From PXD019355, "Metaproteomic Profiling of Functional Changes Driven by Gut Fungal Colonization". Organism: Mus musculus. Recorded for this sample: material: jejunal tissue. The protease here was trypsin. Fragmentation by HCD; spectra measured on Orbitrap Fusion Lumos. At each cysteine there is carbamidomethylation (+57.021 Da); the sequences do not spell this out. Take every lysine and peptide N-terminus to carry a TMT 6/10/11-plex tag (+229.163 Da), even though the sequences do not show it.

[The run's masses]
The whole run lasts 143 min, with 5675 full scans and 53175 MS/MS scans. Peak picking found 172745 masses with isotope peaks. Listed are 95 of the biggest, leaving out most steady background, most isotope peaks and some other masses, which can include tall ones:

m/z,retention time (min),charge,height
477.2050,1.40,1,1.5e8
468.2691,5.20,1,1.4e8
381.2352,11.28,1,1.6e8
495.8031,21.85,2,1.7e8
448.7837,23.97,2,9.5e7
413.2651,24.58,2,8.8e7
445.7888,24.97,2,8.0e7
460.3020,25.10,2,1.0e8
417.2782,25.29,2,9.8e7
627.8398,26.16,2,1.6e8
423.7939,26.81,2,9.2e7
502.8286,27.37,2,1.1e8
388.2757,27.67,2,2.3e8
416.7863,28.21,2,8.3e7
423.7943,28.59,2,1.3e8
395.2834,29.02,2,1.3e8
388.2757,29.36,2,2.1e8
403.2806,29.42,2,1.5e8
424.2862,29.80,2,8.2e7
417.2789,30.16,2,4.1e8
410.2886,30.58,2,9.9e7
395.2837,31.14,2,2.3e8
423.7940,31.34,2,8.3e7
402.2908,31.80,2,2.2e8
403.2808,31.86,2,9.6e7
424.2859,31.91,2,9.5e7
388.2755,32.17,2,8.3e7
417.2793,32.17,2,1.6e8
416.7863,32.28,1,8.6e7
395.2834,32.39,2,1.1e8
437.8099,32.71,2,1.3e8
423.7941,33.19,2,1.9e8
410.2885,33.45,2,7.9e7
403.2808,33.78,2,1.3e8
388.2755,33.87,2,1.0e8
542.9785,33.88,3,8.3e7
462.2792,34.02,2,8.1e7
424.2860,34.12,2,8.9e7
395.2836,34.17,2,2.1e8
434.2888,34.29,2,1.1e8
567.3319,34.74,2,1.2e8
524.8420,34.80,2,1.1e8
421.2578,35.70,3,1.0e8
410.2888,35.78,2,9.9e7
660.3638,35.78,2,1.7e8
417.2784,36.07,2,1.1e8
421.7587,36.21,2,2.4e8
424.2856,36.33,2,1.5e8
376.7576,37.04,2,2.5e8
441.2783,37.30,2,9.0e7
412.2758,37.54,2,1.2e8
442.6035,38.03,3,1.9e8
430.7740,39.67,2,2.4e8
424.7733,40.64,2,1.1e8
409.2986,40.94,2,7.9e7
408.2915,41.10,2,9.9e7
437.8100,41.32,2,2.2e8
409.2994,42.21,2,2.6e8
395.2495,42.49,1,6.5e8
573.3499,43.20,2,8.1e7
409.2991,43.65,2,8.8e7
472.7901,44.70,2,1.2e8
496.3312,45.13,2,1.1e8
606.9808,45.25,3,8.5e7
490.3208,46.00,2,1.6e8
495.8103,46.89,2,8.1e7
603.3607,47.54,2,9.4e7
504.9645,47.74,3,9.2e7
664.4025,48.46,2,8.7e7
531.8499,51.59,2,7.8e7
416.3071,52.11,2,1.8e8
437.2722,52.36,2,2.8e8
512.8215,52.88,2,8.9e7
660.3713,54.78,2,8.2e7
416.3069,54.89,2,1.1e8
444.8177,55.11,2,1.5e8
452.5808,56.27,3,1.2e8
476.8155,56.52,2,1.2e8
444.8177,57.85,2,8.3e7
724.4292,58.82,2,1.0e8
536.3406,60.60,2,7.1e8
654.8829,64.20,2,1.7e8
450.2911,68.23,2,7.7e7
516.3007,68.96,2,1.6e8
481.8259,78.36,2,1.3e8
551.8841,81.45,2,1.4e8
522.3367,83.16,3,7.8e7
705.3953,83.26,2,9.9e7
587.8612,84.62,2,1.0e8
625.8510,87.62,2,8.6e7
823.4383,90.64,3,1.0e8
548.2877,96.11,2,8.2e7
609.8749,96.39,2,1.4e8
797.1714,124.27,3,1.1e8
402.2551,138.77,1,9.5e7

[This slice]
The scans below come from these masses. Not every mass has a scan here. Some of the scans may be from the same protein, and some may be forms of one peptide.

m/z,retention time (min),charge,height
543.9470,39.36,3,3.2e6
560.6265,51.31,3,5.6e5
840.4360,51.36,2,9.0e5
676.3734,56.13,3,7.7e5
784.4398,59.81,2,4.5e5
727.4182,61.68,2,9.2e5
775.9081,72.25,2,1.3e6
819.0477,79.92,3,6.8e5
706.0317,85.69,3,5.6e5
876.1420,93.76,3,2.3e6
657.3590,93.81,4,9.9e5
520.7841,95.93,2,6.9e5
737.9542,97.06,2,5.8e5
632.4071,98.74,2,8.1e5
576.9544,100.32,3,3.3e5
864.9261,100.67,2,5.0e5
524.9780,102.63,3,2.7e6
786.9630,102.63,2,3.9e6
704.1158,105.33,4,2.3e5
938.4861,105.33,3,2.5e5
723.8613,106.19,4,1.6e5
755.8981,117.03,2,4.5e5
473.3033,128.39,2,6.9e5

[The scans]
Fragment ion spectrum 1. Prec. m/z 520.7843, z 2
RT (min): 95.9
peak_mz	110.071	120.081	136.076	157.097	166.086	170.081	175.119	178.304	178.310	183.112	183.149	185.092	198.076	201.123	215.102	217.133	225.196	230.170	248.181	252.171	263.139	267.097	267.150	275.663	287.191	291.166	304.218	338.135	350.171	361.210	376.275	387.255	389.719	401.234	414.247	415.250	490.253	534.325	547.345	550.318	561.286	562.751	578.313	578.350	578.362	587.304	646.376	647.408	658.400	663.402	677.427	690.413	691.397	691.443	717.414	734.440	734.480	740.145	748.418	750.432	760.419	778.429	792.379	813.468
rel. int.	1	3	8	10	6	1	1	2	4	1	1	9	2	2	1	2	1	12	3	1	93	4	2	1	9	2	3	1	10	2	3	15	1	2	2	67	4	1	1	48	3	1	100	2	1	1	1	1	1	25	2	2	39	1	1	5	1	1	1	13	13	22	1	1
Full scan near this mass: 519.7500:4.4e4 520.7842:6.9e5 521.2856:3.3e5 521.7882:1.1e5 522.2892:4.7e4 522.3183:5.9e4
Fragment ions: b3 (578.313), y2 (263.139), b2 (415.250), a3 (550.318), b4 (691.397), a4 (663.402), b5 (778.429), a2 (387.255), b5-H2O (760.419), a5 (750.432), cleaved tag (230.170), y3 (350.171), internal-SP-CO (157.097), b1 (287.191), internal-SP (185.092), imm(Y) (136.076), y1 (166.086), b3-NH3 (561.286), imm(F) (120.081), internal-IS (201.123), internal-IS-H2O (183.112)
Possible sequences:
  GQYISPF (0.98)

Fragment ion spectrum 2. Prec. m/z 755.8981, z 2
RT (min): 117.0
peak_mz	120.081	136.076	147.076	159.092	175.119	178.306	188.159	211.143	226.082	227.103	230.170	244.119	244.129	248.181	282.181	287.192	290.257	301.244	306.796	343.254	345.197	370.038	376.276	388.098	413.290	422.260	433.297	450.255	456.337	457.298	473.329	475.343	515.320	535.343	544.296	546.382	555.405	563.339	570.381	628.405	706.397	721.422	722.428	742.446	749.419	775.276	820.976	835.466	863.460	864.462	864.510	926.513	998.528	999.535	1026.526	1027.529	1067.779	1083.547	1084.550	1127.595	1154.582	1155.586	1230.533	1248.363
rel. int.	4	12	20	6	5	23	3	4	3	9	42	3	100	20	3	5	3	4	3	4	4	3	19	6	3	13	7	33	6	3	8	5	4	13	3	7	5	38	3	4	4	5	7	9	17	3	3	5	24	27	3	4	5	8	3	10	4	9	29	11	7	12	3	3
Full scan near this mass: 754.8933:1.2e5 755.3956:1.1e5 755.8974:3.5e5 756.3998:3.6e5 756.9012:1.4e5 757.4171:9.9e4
Fragment ions: y2 (244.129), cleaved tag (230.170), b3 (563.339), b2 (450.255), b5 (863.460), y1 (147.076), b4 (749.419), a3 (535.343), a2 (422.260), imm(Y) (136.076), b7 (1083.547), y2-NH3 (227.103), b8 (1154.582), imm(W) (159.092), b1 (287.192), a4 (721.422), a5 (835.466), a6 (998.528), internal-IP (211.143), b6 (1026.526), internal-AIP (282.181)
Possible sequences:
  GYIWNYGAIPQ (0.99)

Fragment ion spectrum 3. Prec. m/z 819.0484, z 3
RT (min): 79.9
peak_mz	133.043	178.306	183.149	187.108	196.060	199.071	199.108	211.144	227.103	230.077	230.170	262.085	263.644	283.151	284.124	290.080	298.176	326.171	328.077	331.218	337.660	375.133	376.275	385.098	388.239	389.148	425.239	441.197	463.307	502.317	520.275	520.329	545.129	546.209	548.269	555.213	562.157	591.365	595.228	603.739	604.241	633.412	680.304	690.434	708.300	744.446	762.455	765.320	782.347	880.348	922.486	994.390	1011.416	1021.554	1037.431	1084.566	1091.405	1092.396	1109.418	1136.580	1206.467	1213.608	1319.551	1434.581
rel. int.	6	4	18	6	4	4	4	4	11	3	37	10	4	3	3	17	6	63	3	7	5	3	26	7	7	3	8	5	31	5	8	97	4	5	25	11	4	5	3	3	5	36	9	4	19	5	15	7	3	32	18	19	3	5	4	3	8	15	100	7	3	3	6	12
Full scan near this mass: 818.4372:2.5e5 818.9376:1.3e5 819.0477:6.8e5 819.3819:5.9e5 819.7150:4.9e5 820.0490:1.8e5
Fragment ions: b8 (1109.418), y3 (520.329), internal-DPI (326.171), cleaved tag (230.170), y4 (633.412), b6 (880.348), y2 (463.307), y1 (376.275), b3 (548.269), b4 (708.300), b7 (994.390), y6 (922.486), internal-PI-CO (183.149), internal-CE (290.080), y5 (762.455), b8-NH3 (1092.396), b11 (1434.581), internal-CE-CO (262.085), a4 (680.304), a3 (520.275), b8-H2O (1091.405), internal-PIDV (425.239), b1 (331.218), y8 (1136.580), b2 (388.239), b5 (765.320), imm(C(cam)) (133.043), b10 (1319.551), y7 (1021.554), y5-H2O (744.446), internal-DPID (441.197), y3-H2O (502.317), internal-PI (211.144), internal-VCE (389.148), internal-DVC (375.133), internal-DN (230.077), b9 (1206.467)
Possible sequences:
  TGCCGDNDPIDVCEIGSK (0.99)

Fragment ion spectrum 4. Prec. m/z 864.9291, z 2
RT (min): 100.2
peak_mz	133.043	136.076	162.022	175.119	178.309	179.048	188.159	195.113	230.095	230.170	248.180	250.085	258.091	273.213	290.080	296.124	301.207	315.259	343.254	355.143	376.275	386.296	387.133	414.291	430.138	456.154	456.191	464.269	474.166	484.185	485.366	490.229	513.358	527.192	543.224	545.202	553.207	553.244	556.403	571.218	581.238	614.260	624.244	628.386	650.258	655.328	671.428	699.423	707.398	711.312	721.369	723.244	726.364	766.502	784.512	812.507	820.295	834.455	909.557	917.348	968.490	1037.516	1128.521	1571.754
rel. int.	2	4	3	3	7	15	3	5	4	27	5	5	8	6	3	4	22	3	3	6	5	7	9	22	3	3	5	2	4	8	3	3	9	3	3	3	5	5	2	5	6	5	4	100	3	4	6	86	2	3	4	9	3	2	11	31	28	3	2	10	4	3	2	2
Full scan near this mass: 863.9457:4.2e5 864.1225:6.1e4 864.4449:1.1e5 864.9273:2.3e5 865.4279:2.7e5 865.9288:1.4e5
Fragment ions: b4 (628.386), b5 (699.423), b6 (812.507), y7 (820.295), cleaved tag (230.170), b1 (301.207), b2 (414.291), y1 (179.048), a6 (784.512), y8 (917.348), b3 (513.358), internal-PCE (387.133), y6 (723.244), internal-PPCE (484.185), internal-PC (258.091), a2 (386.296), a1 (273.213), a5 (671.428), internal-PPPCE (581.238), internal-PPC (355.143), y2 (250.085), internal-PPCES (571.218), internal-PP (195.113), internal-PCES (474.166), internal-PC-CO (230.095), internal-PCESA (545.202), internal-CE (290.080), a3 (485.366), imm(C(cam)) (133.043), b7 (909.557)
Possible sequences:
  AIVDALPPPCESAC (0.99)

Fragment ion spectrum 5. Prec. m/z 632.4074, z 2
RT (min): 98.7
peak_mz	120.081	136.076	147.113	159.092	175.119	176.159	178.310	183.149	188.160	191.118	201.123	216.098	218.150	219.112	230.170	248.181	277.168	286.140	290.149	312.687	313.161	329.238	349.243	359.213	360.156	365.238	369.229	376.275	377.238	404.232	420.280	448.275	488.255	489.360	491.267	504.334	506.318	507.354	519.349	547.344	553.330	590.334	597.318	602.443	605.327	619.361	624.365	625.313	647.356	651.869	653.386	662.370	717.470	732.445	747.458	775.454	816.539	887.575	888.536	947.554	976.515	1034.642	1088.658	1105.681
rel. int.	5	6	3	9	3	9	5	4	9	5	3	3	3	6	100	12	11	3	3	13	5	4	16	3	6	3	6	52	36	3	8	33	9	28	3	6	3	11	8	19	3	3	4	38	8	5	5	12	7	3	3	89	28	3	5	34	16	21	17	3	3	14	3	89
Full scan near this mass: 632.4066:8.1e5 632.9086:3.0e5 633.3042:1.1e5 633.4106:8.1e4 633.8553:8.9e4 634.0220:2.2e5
Fragment ions: cleaved tag (230.170), b4 (662.370), y1 (376.275), y3 (602.443), b1 (377.238), b5 (775.454), b2 (448.275), y2 (489.360), y4 (717.470), y6 (887.575), b3 (547.344), b6 (888.536), y5 (816.539), a1 (349.243), a2 (420.280), a3 (519.349), imm(F) (120.081), a5 (747.458), internal-AVD (286.140)
Possible sequences:
  FAVDIIK (0.99)

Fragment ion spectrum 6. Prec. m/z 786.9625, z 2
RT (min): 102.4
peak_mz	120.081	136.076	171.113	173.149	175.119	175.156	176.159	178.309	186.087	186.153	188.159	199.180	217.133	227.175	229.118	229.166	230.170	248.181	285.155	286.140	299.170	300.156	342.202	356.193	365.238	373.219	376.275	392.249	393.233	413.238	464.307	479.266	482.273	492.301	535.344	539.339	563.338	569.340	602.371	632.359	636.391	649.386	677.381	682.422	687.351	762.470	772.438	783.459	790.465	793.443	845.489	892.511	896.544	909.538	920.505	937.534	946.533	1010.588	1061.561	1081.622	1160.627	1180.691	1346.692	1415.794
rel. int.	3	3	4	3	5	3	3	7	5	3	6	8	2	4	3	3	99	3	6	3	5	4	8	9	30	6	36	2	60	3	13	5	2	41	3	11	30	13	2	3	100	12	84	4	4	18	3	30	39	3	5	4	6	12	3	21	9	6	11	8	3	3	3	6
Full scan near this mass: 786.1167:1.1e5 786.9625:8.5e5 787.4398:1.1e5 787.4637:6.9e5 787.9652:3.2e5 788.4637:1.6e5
Fragment ions: y3 (636.391), cleaved tag (230.170), b4 (677.381), b1 (393.233), b2 (492.301), b5 (790.465), y1 (376.275), a1 (365.238), b3 (563.338), y4 (783.459), b6 (937.534), a5 (762.470), a2 (464.307), a4 (649.386), a6 (909.538), y2 (539.339), y7 (1081.622), y5 (896.544), internal-VAN (285.155), y6 (1010.588), internal-ANL (299.170), internal-AN (186.087), internal-VA (171.113), a3 (535.344), imm(Y) (136.076), y8 (1180.691), b6-NH3 (920.505), imm(F) (120.081)
Possible sequences:
  YVANLFPYK (0.99)

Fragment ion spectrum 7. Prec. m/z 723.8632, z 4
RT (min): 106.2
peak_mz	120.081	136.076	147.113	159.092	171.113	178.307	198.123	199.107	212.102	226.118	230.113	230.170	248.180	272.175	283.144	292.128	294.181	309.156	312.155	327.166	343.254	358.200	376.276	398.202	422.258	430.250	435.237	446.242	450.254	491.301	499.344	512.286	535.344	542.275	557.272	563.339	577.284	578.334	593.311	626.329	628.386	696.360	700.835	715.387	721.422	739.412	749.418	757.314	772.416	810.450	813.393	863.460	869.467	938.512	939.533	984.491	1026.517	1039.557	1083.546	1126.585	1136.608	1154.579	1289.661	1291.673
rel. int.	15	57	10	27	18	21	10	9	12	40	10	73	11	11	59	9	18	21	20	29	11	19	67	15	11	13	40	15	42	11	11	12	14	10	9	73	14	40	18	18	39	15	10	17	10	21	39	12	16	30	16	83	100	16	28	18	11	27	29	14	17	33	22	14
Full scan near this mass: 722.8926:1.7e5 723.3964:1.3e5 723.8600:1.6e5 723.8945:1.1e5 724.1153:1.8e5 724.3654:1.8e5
Against scan 2, this peptide measures about 1381.64 Da heavier. The peaks in common include that scan's b2, b3, b4, b5, b6, b7 and b8.
Fragment ions: y6 (869.467), b5 (863.460), cleaved tag (230.170), b3 (563.339), y1 (376.276), imm(Y) (136.076), b2 (450.254), y6++ (435.237), internal-PQ (226.118), y3 (578.334), b4 (749.418), b8 (1154.579), b7 (1083.546), internal-PQT (327.166), imm(W) (159.092), internal-PQT-H2O (309.156), y4++ (358.200), y7 (984.491), y4 (715.387), y5 (772.416), y12++ (813.393), a8 (1126.585), a3 (535.344), internal-PQTWED (757.314), internal-QT-H2O (212.102), y2 (491.301), a2 (422.258), b6 (1026.517), internal-QT (230.113), internal-PQ-CO (198.123), a4 (721.422), y10++ (700.835), internal-YGA (292.128), y8++ (557.272)
Possible sequences:
  GYIWNYGAIPQTWEDPGHSDK (0.99)

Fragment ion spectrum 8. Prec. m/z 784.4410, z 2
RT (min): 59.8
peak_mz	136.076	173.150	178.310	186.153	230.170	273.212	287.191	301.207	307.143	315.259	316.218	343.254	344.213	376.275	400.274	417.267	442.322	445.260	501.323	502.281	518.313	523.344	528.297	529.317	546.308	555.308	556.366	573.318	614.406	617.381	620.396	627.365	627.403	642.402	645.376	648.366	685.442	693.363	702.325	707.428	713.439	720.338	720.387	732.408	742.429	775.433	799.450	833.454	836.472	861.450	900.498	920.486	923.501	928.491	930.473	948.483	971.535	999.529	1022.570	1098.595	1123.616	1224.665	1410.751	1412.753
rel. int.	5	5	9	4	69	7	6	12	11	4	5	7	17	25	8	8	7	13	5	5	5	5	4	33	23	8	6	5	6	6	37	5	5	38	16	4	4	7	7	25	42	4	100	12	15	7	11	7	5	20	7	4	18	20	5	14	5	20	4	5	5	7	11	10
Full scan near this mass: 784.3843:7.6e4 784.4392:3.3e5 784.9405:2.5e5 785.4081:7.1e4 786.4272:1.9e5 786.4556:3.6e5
Fragment ions: cleaved tag (230.170), y3 (620.396), y4 (707.428), y1 (376.275), b3 (546.308), b6 (861.450), y6 (923.501), b1 (344.213), b4 (645.376), b7 (948.483), b2 (445.260), b5 (732.408), a2 (417.267), a6 (833.454), precursor-H2O++ (775.433), y9 (1224.665), a4 (617.381), a1 (316.218), y5 (836.472), y8 (1123.616), b4-H2O (627.365), b7-H2O (930.473), a3 (518.313), y2 (523.344), b3-H2O (528.297), y7 (1022.570), a7 (920.486)
Possible sequences:
  NTTVSESPFK (0.99)

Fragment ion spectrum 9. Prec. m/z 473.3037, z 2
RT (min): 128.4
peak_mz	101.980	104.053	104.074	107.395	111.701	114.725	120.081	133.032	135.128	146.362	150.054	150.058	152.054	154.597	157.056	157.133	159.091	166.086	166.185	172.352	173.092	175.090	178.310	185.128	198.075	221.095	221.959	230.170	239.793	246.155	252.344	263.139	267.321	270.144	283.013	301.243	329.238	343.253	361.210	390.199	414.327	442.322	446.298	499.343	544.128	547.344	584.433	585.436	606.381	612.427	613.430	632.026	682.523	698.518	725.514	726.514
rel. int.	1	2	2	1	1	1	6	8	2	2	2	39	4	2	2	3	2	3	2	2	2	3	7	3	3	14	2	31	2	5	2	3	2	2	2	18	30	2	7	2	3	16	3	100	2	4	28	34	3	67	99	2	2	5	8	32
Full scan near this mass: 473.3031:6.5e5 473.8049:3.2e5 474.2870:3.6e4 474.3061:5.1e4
Fragment ions: b3 (499.343), b4 (612.427), y1 (150.058), cleaved tag (230.170), b1 (329.238), a4 (584.433), a1 (301.243), b2 (442.322), y2 (221.095), b5 (725.514), internal-LA-CO (157.133), a2 (414.327), internal-LA (185.128), imm(M) (104.053)
Possible sequences:
  VLGILAM (0.98)

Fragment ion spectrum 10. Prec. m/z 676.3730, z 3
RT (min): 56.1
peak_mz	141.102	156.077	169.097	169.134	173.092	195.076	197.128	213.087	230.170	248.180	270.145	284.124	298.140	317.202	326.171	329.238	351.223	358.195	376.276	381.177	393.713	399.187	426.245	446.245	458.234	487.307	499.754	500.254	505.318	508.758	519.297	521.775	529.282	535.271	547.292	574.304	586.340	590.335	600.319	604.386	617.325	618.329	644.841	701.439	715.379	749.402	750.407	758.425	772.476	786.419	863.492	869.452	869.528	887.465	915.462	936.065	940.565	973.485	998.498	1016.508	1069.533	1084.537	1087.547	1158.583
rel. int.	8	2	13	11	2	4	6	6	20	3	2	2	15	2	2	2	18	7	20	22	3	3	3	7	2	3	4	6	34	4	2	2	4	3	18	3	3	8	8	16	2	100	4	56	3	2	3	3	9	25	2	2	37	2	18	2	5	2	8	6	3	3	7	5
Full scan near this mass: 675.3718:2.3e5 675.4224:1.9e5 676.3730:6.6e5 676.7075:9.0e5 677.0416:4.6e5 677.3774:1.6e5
Fragment ions: b4 (618.329), y4 (701.439), y6 (869.528), y2 (505.318), b6 (786.419), y1 (376.276), cleaved tag (230.170), b3 (547.292), y4++ (351.223), b7 (915.462), y3 (604.386), internal-PAE (298.140), internal-AP (169.097), internal-PV-CO (169.134), y5 (772.476), a4 (590.335), b8-H2O (998.498), b4-H2O (600.319), internal-AP-CO (141.102), b2 (446.245), b9 (1087.547), b8 (1016.508), internal-PV (197.128), b10 (1158.583), y7 (940.565), b3-H2O (529.282), a6 (758.425), b5 (715.379), y2-H2O (487.307), internal-ETAP (399.187), b9-H2O (1069.533), internal-TAP (270.145), internal-TA (173.092), internal-PVE (326.171), a7 (887.465), a3 (519.297), b1 (317.202)
Possible sequences:
  SETAPAETAAPAPVEK (0.99)

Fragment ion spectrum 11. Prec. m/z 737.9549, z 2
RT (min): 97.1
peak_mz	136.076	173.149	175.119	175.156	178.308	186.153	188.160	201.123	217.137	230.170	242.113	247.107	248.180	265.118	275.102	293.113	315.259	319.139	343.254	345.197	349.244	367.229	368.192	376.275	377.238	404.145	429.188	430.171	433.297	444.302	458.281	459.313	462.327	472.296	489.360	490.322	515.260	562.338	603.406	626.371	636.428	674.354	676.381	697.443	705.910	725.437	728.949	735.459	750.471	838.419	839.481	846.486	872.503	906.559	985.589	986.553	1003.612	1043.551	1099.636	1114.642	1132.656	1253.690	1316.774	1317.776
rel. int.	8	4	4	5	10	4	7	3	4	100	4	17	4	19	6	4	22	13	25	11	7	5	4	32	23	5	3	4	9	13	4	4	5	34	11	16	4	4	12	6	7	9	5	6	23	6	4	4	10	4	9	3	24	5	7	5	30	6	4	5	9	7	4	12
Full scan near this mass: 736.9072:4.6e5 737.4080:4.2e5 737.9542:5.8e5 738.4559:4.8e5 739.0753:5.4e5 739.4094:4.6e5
Fragment ions: cleaved tag (230.170), b2 (472.296), y1 (376.275), y7 (1003.612), b1 (343.254), a1 (315.259), a2 (444.302), y2 (489.360), y4 (750.471), b6 (839.481), y8 (1132.656), y3 (636.428), b5 (725.437), a5 (697.443), b4 (626.371), y4-NH3++ (367.229), y6 (906.559), y8-H2O (1114.642), b7 (986.553), internal-PGVNF (515.260), internal-PGVN (368.192), precursor-H2O++ (728.949), b8 (1099.636)
Possible sequences:
  IEPGVNFLK (0.99)

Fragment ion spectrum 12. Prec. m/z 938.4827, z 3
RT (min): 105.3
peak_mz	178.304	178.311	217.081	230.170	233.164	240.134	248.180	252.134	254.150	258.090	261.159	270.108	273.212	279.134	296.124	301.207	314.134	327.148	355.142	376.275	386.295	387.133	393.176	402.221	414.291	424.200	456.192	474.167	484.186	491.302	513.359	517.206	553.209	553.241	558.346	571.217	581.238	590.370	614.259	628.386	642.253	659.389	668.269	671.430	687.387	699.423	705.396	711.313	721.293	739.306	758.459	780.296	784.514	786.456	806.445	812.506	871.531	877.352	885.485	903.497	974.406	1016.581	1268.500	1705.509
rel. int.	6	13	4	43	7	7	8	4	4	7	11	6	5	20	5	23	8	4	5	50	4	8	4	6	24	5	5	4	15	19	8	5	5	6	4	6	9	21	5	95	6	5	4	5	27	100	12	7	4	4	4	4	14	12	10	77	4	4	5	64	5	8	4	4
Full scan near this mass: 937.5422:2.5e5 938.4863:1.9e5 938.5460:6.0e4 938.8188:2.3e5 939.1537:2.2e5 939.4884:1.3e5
Against scan 4, this peptide measures about 1084.58 Da heavier. The peaks in common include that scan's b1, b2, b3, b4, b5 and b6.
Fragment ions: b5 (699.423), b4 (628.386), b6 (812.506), y6 (903.497), y1 (376.275), cleaved tag (230.170), y4-H2O (687.387), b2 (414.291), b1 (301.207), y3 (590.370), y2 (491.302), internal-PPCE (484.186), a6 (784.514), y4 (705.396), y5 (806.445), internal-PPPCE (581.238), internal-PTD (314.134), y7 (1016.581), internal-PCE (387.133), b3 (513.359), internal-PC (258.090), internal-PPCES (571.217), internal-PPCESA (642.253), a5 (671.430), internal-PPC (355.142), y6-H2O (885.485), internal-PTD-H2O (296.124), a1 (273.212), internal-PPPCES (668.269), internal-ES (217.081), internal-PCES (474.167), a2 (386.295)
Possible sequences:
  AIVDALPPPCESACSLPTDVDK (0.99)

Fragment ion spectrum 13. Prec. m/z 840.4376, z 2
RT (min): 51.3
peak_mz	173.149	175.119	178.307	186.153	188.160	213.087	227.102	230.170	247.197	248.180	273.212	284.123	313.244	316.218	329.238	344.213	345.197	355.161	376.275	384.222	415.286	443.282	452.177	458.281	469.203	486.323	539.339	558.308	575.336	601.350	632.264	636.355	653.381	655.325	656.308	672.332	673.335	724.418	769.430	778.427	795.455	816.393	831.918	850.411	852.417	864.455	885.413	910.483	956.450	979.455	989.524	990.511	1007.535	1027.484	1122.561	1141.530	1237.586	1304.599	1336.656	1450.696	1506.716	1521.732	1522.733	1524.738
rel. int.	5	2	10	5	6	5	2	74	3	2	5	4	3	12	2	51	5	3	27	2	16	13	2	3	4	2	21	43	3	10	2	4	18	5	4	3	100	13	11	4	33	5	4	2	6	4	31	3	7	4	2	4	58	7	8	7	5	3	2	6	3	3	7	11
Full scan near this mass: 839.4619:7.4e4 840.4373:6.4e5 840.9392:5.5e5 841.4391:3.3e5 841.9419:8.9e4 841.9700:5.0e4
Fragment ions: b4 (673.335), cleaved tag (230.170), y7 (1007.535), b1 (344.213), b3 (558.308), y5 (795.455), b6 (885.413), y1 (376.275), y2 (539.339), y3 (653.381), a2 (415.286), y4 (724.418), b2 (443.282), a1 (316.218), y8 (1122.561), b7 (956.450), b9 (1141.530), b8 (1027.484), y9 (1237.586), b4-H2O (655.325), internal-DP (213.087), precursor-NH3++ (831.918), y7-NH3 (990.511), b4-NH3 (656.308), internal-PDA (284.123), y3-NH3 (636.355), y5-NH3 (778.427), internal-PDAAN (469.203), y6 (910.483), internal-PDAA (355.161), b10 (1304.599), y10 (1336.656), y7-H2O (989.524), internal-PDAANY (632.264)
Possible sequences:
  NVDDPDAANYK (0.99)

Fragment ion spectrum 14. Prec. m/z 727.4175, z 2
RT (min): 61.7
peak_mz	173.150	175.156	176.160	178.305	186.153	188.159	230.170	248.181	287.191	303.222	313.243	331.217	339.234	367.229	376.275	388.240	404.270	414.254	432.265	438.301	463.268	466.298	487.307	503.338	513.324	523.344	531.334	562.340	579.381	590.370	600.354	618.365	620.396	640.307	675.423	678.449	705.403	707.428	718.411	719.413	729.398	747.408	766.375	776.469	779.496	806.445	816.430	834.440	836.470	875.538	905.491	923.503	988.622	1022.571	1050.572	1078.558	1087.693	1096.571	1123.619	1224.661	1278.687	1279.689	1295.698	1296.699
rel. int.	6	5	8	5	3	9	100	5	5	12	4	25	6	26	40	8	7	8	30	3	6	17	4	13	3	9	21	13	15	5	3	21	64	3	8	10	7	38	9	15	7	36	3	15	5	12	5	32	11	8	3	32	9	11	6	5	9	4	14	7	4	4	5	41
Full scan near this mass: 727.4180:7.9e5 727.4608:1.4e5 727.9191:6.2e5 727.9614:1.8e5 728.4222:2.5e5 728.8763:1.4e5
Against scan 8, the neutral mass is about 114.05 Da lighter. Shared peaks include that scan's y1, y2, y3, y4, y5, y6, y7 and y8. Moved by the same mass: scan 8's b2 to 331.217 (b1 here), b3 to 432.265 (b2 here), b4 to 531.334 (b3 here), b5 to 618.365 (b4 here), b6 to 747.408 (b5 here).
Fragment ions: cleaved tag (230.170), y3 (620.396), y1 (376.275), y4 (707.428), b5 (747.408), y6 (923.503), b6 (834.440), b2 (432.265), b1 (331.217), b4 (618.365), b3 (531.334), a5 (719.413), y8 (1123.619), a3 (503.338), a1 (303.222), a6 (806.445), y7 (1022.571), y5 (836.470), precursor-H2O++ (718.411), y2 (523.344), b2-H2O (414.254), a2 (404.270), b5-H2O (729.398), a8 (1050.572), b8 (1078.558), b6-H2O (816.430), a4 (590.370), b3-H2O (513.324), b4-H2O (600.354), y6-H2O (905.491)
Possible sequences:
  TTVSESPFK (0.99)

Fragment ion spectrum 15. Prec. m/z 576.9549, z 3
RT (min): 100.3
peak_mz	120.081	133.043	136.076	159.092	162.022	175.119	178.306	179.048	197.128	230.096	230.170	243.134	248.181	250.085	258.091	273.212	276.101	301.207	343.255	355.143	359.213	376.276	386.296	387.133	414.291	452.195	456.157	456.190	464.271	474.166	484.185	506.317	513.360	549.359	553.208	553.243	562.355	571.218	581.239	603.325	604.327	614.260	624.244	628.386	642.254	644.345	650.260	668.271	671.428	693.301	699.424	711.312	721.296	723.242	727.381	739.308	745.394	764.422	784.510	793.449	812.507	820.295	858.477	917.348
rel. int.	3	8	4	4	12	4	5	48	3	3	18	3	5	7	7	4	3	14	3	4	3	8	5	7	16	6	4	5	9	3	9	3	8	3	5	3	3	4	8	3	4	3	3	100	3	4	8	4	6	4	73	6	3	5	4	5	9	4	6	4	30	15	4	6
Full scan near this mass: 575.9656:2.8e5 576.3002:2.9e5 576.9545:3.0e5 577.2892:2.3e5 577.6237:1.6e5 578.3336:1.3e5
Same neutral mass as scan 4, at another charge and at about the same time. Shared peaks include that scan's b4, b5, b6, y1, y2, y6, y7 and y8.
Fragment ions: b4 (628.386), b5 (699.424), y1 (179.048), b6 (812.507), cleaved tag (230.170), b2 (414.291), y7 (820.295), b1 (301.207), internal-PPCE (484.185), imm(C(cam)) (133.043), b3 (513.360), internal-PPPCE (581.239), internal-PCE (387.133), y2 (250.085), internal-PC (258.091), a5 (671.428), y8 (917.348), a6 (784.510), internal-PPPC (452.195), y6 (723.242), a2 (386.296), internal-PPC (355.143), internal-PPCES (571.218), internal-PPPCES (668.271), a1 (273.212), internal-PPCESA (642.254), internal-PC-CO (230.096), internal-PCES (474.166)
Possible sequences:
  AIVDALPPPCESAC (0.99)

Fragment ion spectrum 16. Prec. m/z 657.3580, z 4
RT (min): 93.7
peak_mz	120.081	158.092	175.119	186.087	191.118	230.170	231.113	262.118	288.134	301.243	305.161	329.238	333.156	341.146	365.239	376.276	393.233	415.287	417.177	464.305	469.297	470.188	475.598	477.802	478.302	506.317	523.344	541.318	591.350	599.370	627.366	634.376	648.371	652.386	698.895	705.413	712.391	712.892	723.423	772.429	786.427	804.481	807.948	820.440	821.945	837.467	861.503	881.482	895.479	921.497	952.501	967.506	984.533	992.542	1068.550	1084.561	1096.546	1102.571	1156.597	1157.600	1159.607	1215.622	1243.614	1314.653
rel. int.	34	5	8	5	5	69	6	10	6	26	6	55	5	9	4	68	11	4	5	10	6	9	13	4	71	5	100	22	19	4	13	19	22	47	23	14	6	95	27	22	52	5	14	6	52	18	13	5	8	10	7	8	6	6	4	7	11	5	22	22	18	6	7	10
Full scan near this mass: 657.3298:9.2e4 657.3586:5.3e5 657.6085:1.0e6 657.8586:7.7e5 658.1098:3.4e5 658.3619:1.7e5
Fragment ions: y2 (523.344), b9++ (712.892), b5++ (478.302), cleaved tag (230.170), y1 (376.276), b1 (329.238), b10++ (786.427), b11++ (821.945), y3 (652.386), imm(F) (120.081), y4 (723.423), a1 (301.243), b8++ (648.371), b3 (541.318), b7++ (591.350), y3-H2O (634.376), y5 (837.467), y4-H2O (705.413), internal-PDGK (627.366), internal-FN (262.118), y9-NH3 (1314.653), internal-PENE (470.188), internal-PEN (341.146), b12++ (895.479), y6-NH3 (967.506), b13++ (952.501), y6 (984.533), y5-NH3 (820.440), b5-H2O++ (469.297), y2-NH3 (506.317), internal-AFN (333.156), internal-NA (186.087), internal-NA-CO (158.092), internal-GK (415.287)
Possible sequences:
  VPDGKPENEFAFNAEFK (0.99)

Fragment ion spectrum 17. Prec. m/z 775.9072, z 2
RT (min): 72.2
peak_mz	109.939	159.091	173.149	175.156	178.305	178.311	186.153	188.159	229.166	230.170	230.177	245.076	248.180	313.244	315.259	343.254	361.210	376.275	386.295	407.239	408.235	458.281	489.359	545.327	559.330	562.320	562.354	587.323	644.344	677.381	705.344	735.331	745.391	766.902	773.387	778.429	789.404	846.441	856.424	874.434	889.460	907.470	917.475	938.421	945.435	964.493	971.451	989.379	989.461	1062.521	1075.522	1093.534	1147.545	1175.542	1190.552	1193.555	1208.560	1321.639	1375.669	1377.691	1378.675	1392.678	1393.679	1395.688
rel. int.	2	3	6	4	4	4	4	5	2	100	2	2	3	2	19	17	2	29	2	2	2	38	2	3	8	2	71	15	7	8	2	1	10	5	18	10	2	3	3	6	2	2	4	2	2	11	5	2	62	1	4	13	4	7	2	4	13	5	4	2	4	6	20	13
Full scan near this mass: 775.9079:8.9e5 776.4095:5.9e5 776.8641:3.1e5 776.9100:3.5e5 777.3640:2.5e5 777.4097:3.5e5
Fragment ions: cleaved tag (230.170), y2 (562.354), b7 (989.461), b2 (458.281), y1 (376.275), a1 (315.259), b5 (773.387), b1 (343.254), b3 (587.323), y7 (1093.534), y8 (1208.560), y6 (964.493), y4 (778.429), a5 (745.391), a3 (559.330), y3 (677.381), b4 (644.344), b8 (1175.542), b6 (874.434), precursor-H2O++ (766.902), b7-H2O (971.451), a8 (1147.545), y7-H2O (1075.522), imm(W) (159.091), a6 (846.441), b6-H2O (856.424), y2-NH3 (545.327), y5 (907.470), internal-DE (245.076), y8-H2O (1190.552), y5-H2O (889.460)
Possible sequences:
  IDEGETDWK (0.99)

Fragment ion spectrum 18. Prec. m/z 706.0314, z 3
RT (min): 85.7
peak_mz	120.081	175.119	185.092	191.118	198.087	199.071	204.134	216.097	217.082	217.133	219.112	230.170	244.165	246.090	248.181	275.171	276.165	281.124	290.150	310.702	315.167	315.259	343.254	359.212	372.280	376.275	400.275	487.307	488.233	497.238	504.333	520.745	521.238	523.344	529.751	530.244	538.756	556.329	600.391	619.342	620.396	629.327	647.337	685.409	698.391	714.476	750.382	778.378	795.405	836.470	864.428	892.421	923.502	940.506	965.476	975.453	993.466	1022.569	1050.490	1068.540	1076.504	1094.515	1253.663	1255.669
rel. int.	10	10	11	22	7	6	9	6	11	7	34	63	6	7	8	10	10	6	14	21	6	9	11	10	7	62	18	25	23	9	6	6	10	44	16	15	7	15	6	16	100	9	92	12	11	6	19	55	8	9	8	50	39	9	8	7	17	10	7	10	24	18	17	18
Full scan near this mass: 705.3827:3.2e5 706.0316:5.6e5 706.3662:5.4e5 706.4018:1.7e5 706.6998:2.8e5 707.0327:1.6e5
Relative to scan 8, this peptide measures about 548.20 Da heavier. The peaks in common include scan 8's y1, y2, y3, y5, y6 and y7. Shifted by that mass: that scan's b1 to 892.421 (b6 here), b2 to 993.466 (b7 here), b3 to 1094.515 (b8 here).
Fragment ions: y3 (620.396), b4 (647.337), cleaved tag (230.170), y1 (376.275), b5 (778.378), b6 (892.421), y2 (523.344), y6 (923.502), b3 (487.307), b8-H2O (1076.504), y3++ (310.702), a5 (750.382), b2 (400.275), b8 (1094.515), b7 (993.466), a4 (619.342), internal-SE (217.082), internal-SP (185.092), imm(F) (120.081), y7 (1022.569), y5 (836.470), b4-H2O (629.327), a6 (864.428), a7 (965.476), a2 (372.280), internal-MN (246.090), b7-H2O (975.453), internal-NT-H2O (198.087), internal-NT (216.097), internal-SE-H2O (199.071)
Possible sequences:
  GISCMNTTVSESPFK (0.99)

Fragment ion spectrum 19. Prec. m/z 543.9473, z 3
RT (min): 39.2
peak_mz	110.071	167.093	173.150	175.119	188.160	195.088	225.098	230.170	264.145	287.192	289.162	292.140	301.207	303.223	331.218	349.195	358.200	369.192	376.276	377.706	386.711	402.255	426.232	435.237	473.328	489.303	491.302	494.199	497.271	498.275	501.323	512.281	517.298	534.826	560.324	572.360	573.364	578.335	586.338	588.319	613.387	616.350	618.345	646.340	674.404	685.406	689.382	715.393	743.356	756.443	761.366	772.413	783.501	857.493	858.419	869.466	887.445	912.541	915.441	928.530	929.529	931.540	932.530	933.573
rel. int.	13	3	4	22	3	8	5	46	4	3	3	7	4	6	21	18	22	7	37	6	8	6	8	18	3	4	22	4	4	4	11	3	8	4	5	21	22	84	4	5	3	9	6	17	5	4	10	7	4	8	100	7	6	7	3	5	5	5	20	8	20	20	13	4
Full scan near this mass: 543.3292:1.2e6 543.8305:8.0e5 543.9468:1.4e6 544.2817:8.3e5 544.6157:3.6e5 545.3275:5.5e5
Against scan 7, this peptide measures about 1262.60 Da lighter. Shared peaks include that scan's y1, y2, y3, y4, y4++, y5, y6 and y6++.
Fragment ions: b4 (761.366), y3 (578.335), cleaved tag (230.170), y1 (376.276), y4++ (358.200), y2 (491.302), b1 (331.218), b6 (915.441), y4-H2O++ (349.195), y6++ (435.237), b3 (646.340), imm(H) (110.071), y6-H2O++ (426.232), internal-GH (195.088), y5++ (386.711), b2 (517.298), internal-PGH (292.140), y5 (772.413), y4 (715.393), a1 (303.223), a3 (618.345), y5-H2O++ (377.706), internal-HS (225.098), y3-H2O (560.324), y6 (869.466), a6 (887.445), b4-H2O (743.356), a2 (489.303), internal-PGHSD (494.199), b5 (858.419), internal-GH-CO (167.093)
Possible sequences:
  TWEDPGHSDK (0.99)

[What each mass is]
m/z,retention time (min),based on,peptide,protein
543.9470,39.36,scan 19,TWEDPGHSDK,Ppa1
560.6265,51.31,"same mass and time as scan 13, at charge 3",NVDDPDAANYK,Ppa1
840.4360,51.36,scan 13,NVDDPDAANYK,Ppa1
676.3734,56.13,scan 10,SETAPAETAAPAPVEK,H1-5
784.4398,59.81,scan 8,NTTVSESPFK,Ppa1
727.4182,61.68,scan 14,TTVSESPFK,Ppa1
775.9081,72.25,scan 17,IDEGETDWK,Ppa1
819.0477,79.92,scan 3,TGCCGDNDPIDVCEIGSK,Ppa1
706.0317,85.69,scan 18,GISCMNTTVSESPFK,Ppa1
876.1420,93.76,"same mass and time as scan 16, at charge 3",VPDGKPENEFAFNAEFK,Ppa1
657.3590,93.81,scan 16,VPDGKPENEFAFNAEFK,Ppa1
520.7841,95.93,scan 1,GQYISPF,Ppa1
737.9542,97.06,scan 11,IEPGVNFLK,Lman2
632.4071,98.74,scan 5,FAVDIIK,Ppa1
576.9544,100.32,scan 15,AIVDALPPPCESAC,Ppa1
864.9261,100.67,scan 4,AIVDALPPPCESAC,Ppa1
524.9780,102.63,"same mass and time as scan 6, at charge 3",YVANLFPYK,Ppa1
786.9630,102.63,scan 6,YVANLFPYK,Ppa1
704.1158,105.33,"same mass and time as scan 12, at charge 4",AIVDALPPPCESACSLPTDVDK,Ppa1
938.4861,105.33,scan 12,AIVDALPPPCESACSLPTDVDK,Ppa1
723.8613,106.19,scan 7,GYIWNYGAIPQTWEDPGHSDK,Ppa1
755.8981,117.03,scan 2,GYIWNYGAIPQ,Ppa1 (or a close relative)
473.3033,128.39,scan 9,VLGILAM,Ppa1

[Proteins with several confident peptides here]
- Scans 1, 2, 3, 4, 5, 6, 7, 8, 9, 12, 13, 14, 15, 16, 17, 18 and 19: 16 peptides of Inorganic pyrophosphatase (Ppa1, Q9D819). These scans cover residues 26-32, 80-109, 111-128, 140-155, 160-170, 195-211, 215-221, 239-253 and 261-282 of its 289 residues. 1 of the peptides could also come from a close relative.